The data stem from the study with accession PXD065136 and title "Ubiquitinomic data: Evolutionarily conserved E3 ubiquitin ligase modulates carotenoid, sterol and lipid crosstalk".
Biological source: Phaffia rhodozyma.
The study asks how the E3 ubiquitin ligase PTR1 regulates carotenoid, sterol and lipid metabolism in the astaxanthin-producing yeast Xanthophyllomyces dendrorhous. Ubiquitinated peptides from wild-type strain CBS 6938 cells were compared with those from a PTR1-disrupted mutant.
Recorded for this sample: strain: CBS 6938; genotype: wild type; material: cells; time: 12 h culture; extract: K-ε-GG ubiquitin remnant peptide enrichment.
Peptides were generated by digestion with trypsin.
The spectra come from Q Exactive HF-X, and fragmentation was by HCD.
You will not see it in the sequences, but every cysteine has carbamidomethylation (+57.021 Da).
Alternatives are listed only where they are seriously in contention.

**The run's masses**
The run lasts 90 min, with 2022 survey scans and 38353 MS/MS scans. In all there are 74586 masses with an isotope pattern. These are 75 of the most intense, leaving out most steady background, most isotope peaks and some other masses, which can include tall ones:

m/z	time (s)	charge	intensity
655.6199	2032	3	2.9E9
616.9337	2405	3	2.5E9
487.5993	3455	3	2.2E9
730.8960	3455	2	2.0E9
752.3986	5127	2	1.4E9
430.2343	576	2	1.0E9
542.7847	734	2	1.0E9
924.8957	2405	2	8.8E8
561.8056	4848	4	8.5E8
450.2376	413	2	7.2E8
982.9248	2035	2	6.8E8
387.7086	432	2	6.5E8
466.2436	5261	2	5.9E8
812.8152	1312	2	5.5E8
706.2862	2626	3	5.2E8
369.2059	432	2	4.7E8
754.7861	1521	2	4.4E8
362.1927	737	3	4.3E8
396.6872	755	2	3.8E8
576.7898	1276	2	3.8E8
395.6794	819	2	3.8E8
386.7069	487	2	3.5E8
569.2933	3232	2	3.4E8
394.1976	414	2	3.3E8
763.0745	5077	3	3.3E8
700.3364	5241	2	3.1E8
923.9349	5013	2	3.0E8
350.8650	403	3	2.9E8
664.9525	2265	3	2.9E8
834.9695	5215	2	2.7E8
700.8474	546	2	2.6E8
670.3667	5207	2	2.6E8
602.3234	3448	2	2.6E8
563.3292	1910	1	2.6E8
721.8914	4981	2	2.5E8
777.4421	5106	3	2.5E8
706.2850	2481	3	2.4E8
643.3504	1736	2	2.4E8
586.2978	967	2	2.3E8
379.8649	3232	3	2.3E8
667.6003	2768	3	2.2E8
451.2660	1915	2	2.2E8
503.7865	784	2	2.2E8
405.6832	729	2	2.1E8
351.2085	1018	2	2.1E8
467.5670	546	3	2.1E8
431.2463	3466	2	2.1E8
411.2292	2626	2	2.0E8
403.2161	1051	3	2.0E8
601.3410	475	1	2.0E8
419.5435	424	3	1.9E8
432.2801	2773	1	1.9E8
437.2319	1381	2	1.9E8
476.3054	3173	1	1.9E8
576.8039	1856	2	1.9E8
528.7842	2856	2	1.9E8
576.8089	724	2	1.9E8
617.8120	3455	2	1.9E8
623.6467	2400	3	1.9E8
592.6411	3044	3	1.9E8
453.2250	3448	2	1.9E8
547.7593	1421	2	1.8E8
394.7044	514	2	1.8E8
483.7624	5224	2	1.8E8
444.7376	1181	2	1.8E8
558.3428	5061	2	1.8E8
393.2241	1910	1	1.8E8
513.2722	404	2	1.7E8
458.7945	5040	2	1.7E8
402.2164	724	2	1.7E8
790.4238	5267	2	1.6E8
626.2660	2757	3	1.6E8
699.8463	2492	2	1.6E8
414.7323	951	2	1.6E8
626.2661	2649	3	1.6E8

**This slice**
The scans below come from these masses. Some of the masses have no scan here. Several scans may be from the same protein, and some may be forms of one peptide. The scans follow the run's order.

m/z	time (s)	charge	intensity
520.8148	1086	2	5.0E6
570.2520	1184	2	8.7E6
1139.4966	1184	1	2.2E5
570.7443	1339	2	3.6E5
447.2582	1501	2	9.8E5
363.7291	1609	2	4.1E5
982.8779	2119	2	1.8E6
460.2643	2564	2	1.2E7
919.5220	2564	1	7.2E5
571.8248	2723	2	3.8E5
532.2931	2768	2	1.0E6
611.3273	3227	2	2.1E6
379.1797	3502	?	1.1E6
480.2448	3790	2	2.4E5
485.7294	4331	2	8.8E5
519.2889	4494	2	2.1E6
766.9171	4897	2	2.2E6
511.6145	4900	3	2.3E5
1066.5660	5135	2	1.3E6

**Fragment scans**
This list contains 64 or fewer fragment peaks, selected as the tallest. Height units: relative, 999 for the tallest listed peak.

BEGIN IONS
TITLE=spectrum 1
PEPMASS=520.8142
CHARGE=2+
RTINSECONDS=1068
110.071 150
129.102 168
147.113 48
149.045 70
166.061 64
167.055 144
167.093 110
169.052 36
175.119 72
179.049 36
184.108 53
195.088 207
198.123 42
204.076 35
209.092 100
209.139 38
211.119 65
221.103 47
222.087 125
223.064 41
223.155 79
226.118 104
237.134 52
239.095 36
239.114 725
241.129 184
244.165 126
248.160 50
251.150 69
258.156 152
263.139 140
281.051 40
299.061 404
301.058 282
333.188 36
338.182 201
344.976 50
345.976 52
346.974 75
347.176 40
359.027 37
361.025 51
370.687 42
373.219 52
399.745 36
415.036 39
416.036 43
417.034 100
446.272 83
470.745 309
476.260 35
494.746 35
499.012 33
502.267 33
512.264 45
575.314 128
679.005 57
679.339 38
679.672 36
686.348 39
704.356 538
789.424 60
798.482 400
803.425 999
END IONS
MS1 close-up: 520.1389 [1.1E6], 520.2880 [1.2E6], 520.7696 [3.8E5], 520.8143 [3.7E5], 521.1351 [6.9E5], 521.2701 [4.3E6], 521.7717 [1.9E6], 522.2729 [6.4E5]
Shortlist: no peptide assigned
Several fragments fit a peptide of similar m/z: THVEELASR, 2+, precursor 521.27. Ions: y1 175.119, b2 239.114, y3 333.188, b3 338.182, y4 446.272, y5 575.314, y6 704.356, y7 803.425

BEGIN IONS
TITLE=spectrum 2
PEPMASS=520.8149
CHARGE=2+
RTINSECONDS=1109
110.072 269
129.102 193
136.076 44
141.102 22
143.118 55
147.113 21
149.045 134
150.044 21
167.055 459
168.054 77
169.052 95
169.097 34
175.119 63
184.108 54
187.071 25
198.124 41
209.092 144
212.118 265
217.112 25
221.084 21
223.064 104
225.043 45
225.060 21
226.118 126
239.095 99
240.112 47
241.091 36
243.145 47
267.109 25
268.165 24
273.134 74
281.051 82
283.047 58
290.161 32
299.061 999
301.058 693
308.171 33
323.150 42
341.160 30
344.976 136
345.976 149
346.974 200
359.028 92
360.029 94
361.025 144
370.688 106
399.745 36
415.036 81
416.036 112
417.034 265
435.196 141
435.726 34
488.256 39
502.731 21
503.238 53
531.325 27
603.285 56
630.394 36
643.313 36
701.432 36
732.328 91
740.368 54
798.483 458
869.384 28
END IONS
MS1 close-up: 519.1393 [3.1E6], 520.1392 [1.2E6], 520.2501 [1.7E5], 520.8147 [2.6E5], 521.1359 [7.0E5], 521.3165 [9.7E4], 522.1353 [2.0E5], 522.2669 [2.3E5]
Shortlist:
1) NKPAVVSVAR (likely, 80%)
2) another sequence or form (unlikely, 20%)
Interpreted peaks:
175.119 y1
226.118 b2-NH3
243.145 b2
399.745 y8++
531.325 y5
630.394 y6
701.432 y7
798.483 y8

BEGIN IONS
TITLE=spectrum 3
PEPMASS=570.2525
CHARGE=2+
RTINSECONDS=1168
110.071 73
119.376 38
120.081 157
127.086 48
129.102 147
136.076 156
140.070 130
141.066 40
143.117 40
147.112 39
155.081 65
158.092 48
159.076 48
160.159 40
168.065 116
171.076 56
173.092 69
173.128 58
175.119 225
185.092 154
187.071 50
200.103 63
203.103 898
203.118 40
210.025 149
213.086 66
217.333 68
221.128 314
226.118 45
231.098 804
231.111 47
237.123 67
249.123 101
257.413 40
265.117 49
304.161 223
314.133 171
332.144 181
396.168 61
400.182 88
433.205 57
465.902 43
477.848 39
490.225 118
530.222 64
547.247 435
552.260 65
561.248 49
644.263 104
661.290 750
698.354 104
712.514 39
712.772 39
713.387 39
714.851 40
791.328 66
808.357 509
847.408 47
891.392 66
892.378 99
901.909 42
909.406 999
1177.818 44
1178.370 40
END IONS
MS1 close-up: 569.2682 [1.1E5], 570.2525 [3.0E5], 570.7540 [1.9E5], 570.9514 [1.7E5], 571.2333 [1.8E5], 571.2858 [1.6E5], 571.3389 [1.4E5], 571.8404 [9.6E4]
Shortlist:
1) TETFNGGEER (confident, 99%)
Interpreted peaks:
120.081 F immonium
158.092 y1-NH3
159.076 internal GE-CO
175.119 y1
187.071 internal GE
203.103 a2
213.086 b2-H2O
221.128 internal TF-CO
231.098 b2
231.111 internal TF-H2O
249.123 internal TF
304.161 y2
314.133 b3-H2O
332.144 b3
396.168 y7-NH3++
433.205 y3
490.225 y4
530.222 y5-NH3
547.247 y5
561.248 prec-H2O++
644.263 y6-NH3
661.290 y6
791.328 y7-NH3
808.357 y7
891.392 y8-H2O
892.378 y8-NH3
909.406 y8

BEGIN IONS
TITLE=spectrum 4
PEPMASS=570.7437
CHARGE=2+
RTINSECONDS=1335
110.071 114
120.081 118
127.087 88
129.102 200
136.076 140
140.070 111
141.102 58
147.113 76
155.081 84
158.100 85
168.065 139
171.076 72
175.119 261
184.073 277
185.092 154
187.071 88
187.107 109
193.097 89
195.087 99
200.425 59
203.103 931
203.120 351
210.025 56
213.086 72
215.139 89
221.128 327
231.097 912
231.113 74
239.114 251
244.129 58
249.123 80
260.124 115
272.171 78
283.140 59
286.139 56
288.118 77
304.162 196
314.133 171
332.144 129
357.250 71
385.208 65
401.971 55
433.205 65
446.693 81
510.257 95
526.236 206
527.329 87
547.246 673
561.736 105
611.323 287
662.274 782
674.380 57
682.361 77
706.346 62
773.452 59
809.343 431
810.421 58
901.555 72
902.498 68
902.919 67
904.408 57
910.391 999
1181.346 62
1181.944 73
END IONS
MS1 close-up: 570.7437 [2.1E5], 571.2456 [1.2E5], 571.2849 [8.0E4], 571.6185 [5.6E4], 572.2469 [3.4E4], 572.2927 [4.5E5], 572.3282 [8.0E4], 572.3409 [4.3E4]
Relative to scan 3, this peptide measures about 0.98 Da heavier. The peaks in common include that scan's b2, b3, y1, y2, y3 and y5. Shifted by that mass: scan 3's y6 to 662.274, y7 to 809.343, y8 to 910.391.
Shortlist:
1) TETFN(+0.98)GGEER (confident, 99%)
Interpreted peaks:
120.081 F immonium
175.119 y1
187.071 internal GE
203.103 a2
213.086 b2-H2O
221.128 internal TF-CO
231.097 b2
231.113 internal TF-H2O
249.123 internal TF
304.162 y2
314.133 b3-H2O
332.144 b3
433.205 y3
446.693 y8-H2O++
547.246 y5
561.736 prec-H2O++
662.274 y6
809.343 y7
910.391 y8

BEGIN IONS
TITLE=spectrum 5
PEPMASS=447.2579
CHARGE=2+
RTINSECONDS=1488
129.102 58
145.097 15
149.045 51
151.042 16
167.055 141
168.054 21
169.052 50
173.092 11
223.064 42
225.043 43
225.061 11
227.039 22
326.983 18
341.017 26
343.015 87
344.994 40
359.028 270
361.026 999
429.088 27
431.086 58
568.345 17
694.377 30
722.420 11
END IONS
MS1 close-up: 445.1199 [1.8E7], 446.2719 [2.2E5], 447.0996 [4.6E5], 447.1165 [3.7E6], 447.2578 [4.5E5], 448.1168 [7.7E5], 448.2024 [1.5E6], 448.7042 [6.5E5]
Shortlist:
1) AKFELASK (possible, 60%)
2) another sequence or form (possible, 40%)
Interpreted peaks:
129.102 y1-H2O
694.377 y6

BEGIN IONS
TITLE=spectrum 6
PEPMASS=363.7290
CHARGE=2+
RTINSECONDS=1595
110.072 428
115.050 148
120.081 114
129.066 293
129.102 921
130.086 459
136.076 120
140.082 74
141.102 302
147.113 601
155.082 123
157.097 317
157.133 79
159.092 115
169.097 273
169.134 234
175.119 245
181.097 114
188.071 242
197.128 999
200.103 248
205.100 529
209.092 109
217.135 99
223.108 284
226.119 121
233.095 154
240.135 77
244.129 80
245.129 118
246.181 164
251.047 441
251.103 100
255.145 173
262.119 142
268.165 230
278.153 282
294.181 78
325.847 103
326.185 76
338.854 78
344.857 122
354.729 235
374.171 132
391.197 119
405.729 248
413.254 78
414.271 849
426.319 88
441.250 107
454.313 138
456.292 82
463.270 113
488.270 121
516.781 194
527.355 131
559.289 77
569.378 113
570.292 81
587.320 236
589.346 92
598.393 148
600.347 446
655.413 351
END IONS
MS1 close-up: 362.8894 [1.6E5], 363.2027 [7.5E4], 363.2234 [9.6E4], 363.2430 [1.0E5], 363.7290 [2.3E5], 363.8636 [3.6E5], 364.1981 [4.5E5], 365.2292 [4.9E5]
Shortlist:
1) AGALPAVK (confident, 99%)
Interpreted peaks:
129.066 b2
129.102 y1-H2O
130.086 y1-NH3
147.113 y1
200.103 b3
246.181 y2
268.165 internal PAV
414.271 y4
463.270 b6-H2O
527.355 y5
598.393 y6
655.413 y7

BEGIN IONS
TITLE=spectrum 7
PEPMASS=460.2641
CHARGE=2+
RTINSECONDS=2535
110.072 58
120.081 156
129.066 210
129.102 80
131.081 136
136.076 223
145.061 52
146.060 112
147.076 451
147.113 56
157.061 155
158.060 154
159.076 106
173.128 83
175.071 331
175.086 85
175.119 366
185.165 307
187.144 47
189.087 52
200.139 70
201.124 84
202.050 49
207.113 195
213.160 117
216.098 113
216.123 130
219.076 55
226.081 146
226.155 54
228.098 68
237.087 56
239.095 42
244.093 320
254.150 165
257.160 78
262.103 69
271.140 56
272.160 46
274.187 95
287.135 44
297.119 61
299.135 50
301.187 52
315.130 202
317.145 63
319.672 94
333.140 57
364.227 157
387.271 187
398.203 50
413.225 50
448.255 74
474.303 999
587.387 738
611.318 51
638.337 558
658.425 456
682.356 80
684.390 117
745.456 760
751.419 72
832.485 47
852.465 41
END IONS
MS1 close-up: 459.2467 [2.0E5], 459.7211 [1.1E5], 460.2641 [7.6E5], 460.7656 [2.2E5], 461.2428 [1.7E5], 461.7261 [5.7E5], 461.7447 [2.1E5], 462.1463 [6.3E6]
Shortlist:
1) SSSALSIVR (confident, 99%)
Interpreted peaks:
131.081 internal SA-CO
147.076 a2
157.061 b2-H2O
159.076 internal SA
173.128 internal LS-CO
175.071 b2
175.119 y1
185.165 internal IV-CO
201.124 internal LS
213.160 internal IV
244.093 b3-H2O
254.150 internal SAL-H2O
257.160 y2-NH3
262.103 b3
272.160 internal SAL
274.187 y2
315.130 b4-H2O
333.140 b4
364.227 y7-H2O++
387.271 y3
474.303 y4
587.387 y5
658.425 y6
745.456 y7
832.485 y8

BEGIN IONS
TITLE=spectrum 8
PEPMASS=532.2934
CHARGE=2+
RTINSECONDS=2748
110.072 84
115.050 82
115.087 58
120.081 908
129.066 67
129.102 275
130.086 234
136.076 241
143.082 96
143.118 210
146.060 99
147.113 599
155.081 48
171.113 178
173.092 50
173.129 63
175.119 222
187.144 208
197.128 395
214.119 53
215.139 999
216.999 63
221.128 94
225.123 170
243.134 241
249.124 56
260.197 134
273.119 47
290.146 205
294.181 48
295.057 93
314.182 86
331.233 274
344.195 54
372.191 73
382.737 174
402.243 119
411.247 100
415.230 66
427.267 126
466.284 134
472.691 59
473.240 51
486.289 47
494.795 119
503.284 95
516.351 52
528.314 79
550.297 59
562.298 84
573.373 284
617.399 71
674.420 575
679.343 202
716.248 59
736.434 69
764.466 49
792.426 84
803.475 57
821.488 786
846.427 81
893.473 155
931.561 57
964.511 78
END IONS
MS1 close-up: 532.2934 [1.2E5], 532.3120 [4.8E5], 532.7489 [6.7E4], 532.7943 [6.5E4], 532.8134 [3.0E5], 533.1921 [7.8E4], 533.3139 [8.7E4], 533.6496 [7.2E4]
Shortlist:
1) VATLEQQFK (confident, 99%)
Interpreted peaks:
120.081 F immonium
129.102 y1-H2O
130.086 y1-NH3
143.118 a2
147.113 y1
171.113 b2
294.181 y2
550.297 y4
679.343 y5
792.426 y6
893.473 y7
964.511 y8

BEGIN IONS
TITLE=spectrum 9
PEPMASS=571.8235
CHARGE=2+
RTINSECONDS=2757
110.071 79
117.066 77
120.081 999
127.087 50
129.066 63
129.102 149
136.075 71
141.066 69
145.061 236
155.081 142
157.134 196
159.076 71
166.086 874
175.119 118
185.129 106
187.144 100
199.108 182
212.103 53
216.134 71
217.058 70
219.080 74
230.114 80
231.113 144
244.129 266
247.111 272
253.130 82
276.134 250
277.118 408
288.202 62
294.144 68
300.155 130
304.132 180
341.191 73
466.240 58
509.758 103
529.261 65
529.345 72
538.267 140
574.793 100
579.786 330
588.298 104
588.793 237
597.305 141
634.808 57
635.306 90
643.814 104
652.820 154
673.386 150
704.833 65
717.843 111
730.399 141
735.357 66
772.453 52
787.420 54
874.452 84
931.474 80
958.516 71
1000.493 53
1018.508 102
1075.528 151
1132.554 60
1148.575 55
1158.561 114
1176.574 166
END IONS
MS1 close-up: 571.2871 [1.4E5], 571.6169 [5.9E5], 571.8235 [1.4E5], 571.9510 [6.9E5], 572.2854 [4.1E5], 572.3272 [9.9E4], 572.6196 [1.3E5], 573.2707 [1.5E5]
Shortlist:
1) ALDAVTPASVAK (probable, 90%)
Interpreted peaks:
129.102 y1-H2O
157.134 a2
185.129 b2
300.155 b3
673.386 y7
772.453 y8
958.516 y10

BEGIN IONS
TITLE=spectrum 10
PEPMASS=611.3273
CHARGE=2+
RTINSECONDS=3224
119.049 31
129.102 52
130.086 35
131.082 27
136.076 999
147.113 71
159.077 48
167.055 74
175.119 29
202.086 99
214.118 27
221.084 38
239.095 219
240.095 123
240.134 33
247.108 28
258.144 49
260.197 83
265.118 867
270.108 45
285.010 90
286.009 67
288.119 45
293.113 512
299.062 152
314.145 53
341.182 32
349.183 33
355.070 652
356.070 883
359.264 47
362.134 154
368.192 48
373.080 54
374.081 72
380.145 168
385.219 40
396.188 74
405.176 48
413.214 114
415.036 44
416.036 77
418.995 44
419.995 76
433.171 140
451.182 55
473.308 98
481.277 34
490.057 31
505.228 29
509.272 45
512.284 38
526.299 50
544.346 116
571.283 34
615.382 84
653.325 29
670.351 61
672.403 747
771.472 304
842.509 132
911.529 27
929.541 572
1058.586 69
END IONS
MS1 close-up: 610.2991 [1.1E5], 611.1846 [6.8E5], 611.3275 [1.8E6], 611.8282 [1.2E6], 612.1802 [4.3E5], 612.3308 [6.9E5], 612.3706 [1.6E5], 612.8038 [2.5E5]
Shortlist:
1) YESAVGAANVLK (confident, 99%)
Interpreted peaks:
129.102 y1-H2O
130.086 y1-NH3
131.082 internal SA-CO
136.076 Y immonium
147.113 y1
159.077 internal SA
214.118 internal NV
240.134 internal SAV-H2O
258.144 internal SAV
260.197 y2
265.118 a2
270.108 internal ESA-H2O
288.119 internal ESA
293.113 b2
314.145 internal GAAN
359.264 y3
362.134 b3-H2O
380.145 b3
433.171 b4-H2O
451.182 b4
473.308 y4
544.346 y5
615.382 y6
672.403 y7
771.472 y8
842.509 y9
911.529 y10-H2O
929.541 y10
1058.586 y11

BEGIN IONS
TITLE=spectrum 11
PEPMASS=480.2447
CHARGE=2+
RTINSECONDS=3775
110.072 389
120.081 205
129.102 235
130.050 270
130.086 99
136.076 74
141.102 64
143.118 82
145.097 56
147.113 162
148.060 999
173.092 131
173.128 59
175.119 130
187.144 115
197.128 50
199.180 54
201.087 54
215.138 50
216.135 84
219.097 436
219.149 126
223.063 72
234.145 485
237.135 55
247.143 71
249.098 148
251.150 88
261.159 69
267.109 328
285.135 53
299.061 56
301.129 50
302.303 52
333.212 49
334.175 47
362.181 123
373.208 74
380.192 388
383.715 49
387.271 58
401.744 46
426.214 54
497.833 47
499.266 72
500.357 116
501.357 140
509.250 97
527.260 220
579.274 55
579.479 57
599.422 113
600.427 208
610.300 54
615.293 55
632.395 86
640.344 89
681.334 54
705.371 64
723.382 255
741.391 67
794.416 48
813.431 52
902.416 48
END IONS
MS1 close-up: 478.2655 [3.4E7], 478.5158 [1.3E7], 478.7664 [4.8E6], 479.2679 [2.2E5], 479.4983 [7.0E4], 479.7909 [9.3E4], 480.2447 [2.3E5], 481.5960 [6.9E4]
Shortlist:
1) EHLFLTAE (confident, 99%)
Interpreted peaks:
110.072 H immonium
120.081 F immonium
130.050 y1-H2O
145.097 internal TA-CO
148.060 y1
173.092 internal TA
187.144 internal LT-CO
197.128 internal LT-H2O
201.087 y2-H2O
215.138 internal LT
219.097 y2
249.098 b2-H2O
251.150 internal HL
261.159 internal LF
267.109 b2
362.181 b3-H2O
380.192 b3
499.266 a4
509.250 b4-H2O
527.260 b4
640.344 b5
723.382 b6-H2O
741.391 b6
794.416 b7-H2O

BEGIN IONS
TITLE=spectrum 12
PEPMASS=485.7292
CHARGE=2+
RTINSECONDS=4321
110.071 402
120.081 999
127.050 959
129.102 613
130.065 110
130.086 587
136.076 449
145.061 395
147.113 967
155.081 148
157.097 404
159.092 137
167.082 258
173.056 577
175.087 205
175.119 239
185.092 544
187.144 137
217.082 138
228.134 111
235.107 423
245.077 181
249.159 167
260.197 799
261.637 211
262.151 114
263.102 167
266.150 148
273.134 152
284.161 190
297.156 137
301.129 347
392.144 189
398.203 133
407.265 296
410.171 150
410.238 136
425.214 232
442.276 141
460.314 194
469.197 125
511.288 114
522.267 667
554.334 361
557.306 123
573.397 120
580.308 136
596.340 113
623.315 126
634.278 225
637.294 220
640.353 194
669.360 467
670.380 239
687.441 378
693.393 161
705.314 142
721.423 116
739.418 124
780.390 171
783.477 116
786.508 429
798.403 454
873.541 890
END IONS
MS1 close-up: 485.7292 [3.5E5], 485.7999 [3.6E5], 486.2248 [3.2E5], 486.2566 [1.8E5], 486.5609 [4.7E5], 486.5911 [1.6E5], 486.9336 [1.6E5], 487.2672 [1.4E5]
Shortlist:
1) GDEDFFLK (confident, 99%)
Interpreted peaks:
120.081 F immonium
129.102 y1-H2O
130.086 y1-NH3
145.061 a2
147.113 y1
173.056 b2
260.197 y2
392.144 internal EDF
407.265 y3
410.171 internal DFF
554.334 y4
669.360 y5
780.390 y6-H2O
798.403 y6
Likely co-fragmented peptide: HYWFAETPYSR, 3+, precursor 486.23. Ions: y1 175.119, y2 262.151, b2 301.129, y3 425.214, y4 522.267, y5 623.315, b4 634.278, b5 705.314

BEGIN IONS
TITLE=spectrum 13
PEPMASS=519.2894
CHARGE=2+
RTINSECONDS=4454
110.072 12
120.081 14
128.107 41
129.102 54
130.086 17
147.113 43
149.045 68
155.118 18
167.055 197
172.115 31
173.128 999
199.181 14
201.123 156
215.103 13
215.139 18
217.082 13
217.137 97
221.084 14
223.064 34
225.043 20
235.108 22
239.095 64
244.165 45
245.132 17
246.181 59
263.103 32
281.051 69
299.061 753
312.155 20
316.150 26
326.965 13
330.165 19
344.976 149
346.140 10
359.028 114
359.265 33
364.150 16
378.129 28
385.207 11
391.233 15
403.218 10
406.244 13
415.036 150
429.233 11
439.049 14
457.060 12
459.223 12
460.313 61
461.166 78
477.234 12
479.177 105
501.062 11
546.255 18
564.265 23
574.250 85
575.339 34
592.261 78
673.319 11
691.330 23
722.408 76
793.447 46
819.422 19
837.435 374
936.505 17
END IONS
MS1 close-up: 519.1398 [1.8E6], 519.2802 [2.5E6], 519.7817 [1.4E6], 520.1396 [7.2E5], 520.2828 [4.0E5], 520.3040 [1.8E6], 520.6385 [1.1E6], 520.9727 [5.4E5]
Shortlist:
1) MLSTTLFPK (probable, 90%)
Interpreted peaks:
120.081 F immonium
129.102 y1-H2O
130.086 y1-NH3
147.113 y1
217.137 a2
244.165 y2
245.132 b2
391.233 y3
793.447 y7

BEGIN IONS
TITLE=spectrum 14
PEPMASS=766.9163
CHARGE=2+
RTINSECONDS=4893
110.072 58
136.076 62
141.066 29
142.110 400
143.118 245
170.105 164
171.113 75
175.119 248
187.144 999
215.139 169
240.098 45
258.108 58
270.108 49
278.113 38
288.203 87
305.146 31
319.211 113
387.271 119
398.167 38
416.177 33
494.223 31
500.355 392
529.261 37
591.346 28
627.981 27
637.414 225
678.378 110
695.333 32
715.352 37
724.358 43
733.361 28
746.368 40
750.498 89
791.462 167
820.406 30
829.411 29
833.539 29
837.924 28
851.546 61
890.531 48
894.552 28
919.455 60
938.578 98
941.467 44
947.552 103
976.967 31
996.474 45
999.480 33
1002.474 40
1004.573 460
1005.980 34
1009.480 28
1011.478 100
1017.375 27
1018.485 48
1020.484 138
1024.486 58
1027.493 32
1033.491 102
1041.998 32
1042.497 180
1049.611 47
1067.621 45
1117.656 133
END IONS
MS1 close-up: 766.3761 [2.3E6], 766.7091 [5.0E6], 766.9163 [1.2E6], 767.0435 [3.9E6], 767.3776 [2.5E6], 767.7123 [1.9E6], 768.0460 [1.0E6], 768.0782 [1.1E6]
Shortlist:
1) GTEQLGGVLSTTLTR (confident, 98%)
Interpreted peaks:
141.066 b2-H2O
175.119 y1
270.108 b3-H2O
398.167 b4-H2O
416.177 b4
529.261 b5
591.346 y5
678.378 y6
724.358 b8-H2O
791.462 y7
890.531 y8
947.552 y9
1004.573 y10
1117.656 y11

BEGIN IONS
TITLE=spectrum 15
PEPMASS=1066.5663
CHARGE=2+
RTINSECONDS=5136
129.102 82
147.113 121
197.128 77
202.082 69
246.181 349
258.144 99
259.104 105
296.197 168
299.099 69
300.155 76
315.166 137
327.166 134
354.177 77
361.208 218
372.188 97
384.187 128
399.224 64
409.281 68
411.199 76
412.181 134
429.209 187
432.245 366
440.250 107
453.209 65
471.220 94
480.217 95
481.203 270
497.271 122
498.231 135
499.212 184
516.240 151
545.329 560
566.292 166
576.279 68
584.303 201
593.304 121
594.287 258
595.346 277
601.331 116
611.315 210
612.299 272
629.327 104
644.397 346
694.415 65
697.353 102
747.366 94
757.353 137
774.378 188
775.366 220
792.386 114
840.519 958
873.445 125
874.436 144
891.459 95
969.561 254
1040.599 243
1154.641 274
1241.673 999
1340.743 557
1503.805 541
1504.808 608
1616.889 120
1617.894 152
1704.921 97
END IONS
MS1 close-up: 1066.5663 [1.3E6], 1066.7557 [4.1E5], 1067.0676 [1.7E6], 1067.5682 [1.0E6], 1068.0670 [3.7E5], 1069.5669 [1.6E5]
Shortlist:
1) SGLGNSLYVSNAEPVVLADVK (confident, 99%)
Interpreted peaks:
129.102 y1-H2O
147.113 y1
197.128 internal PV
202.082 internal NS
246.181 y2
258.144 b3
259.104 internal GNS
296.197 internal PVV
300.155 internal LAD
315.166 b4
361.208 y3
372.188 internal LGNS
399.224 internal VLAD
409.281 internal PVVL
411.199 b5-H2O
412.181 b5-NH3
429.209 b5
432.245 y4
498.231 b6-H2O
499.212 b6-NH3
516.240 b6
545.329 y5
595.346 internal PVVLAD
601.331 a7
611.315 b7-H2O
612.299 b7-NH3
629.327 b7
644.397 y6
774.378 b8-H2O
775.366 b8-NH3
792.386 b8
840.519 y8
873.445 b9-H2O
874.436 b9-NH3
891.459 b9
969.561 y9
1040.599 y10
1154.641 y11
1241.673 y12
1340.743 y13
1503.805 y14
1504.808 y14 iso1
1616.889 y15
1617.894 y15 iso1

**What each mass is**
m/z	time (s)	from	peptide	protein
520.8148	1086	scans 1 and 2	NKPAVVSVAR (uncertain)	Cytochrome b-c1 complex subunit 2, mitochondrial (A0A0F7SJD9), if the peptide is right
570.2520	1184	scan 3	TETFNGGEER	Cytochrome b-c1 complex subunit 2, mitochondrial (A0A0F7SJD9)
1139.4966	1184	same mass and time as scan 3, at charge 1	TETFNGGEER	Cytochrome b-c1 complex subunit 2, mitochondrial (A0A0F7SJD9)
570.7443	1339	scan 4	TETFN(+0.98)GGEER	Cytochrome b-c1 complex subunit 2, mitochondrial (A0A0F7SJD9)
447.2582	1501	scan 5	AKFELASK (uncertain)	Cytochrome b-c1 complex subunit 2, mitochondrial (A0A0F7SJD9), if the peptide is right
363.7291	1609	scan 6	AGALPAVK	Cytochrome b-c1 complex subunit 2, mitochondrial (A0A0F7SJD9)
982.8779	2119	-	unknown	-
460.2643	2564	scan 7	SSSALSIVR	Cytochrome b-c1 complex subunit 2, mitochondrial (A0A0F7SJD9)
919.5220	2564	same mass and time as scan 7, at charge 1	SSSALSIVR	Cytochrome b-c1 complex subunit 2, mitochondrial (A0A0F7SJD9)
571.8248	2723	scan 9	ALDAVTPASVAK	Cytochrome b-c1 complex subunit 2, mitochondrial (A0A0F7SJD9)
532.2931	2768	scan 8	VATLEQQFK	Cytochrome b-c1 complex subunit 2, mitochondrial (A0A0F7SJD9)
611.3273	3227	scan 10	YESAVGAANVLK	Cytochrome b-c1 complex subunit 2, mitochondrial (A0A0F7SJD9)
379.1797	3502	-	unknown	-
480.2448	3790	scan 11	EHLFLTAE	Cytochrome b-c1 complex subunit 2, mitochondrial (A0A0F7SJD9)
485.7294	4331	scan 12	GDEDFFLK	Cytochrome b-c1 complex subunit 2, mitochondrial (A0A0F7SJD9)
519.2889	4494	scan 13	MLSTTLFPK	Cytochrome b-c1 complex subunit 2, mitochondrial (A0A0F7SJD9)
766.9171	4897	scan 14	GTEQLGGVLSTTLTR	Cytochrome b-c1 complex subunit 2, mitochondrial (A0A0F7SJD9)
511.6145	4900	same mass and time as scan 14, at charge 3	GTEQLGGVLSTTLTR	Cytochrome b-c1 complex subunit 2, mitochondrial (A0A0F7SJD9)
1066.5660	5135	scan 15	SGLGNSLYVSNAEPVVLADVK	Cytochrome b-c1 complex subunit 2, mitochondrial (A0A0F7SJD9)

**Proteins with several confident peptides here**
- Scans 3, 4, 6, 7, 8, 9, 10, 11, 12, 13, 14 and 15: 11 peptides of Cytochrome b-c1 complex subunit 2, mitochondrial (A0A0F7SJD9, Phaffia rhodozyma). These scans cover residues 55-66, 75-106, 110-126, 166-186, 234-251 and 397-417 of its 446 residues. Scans 2 and 5 may belong here too.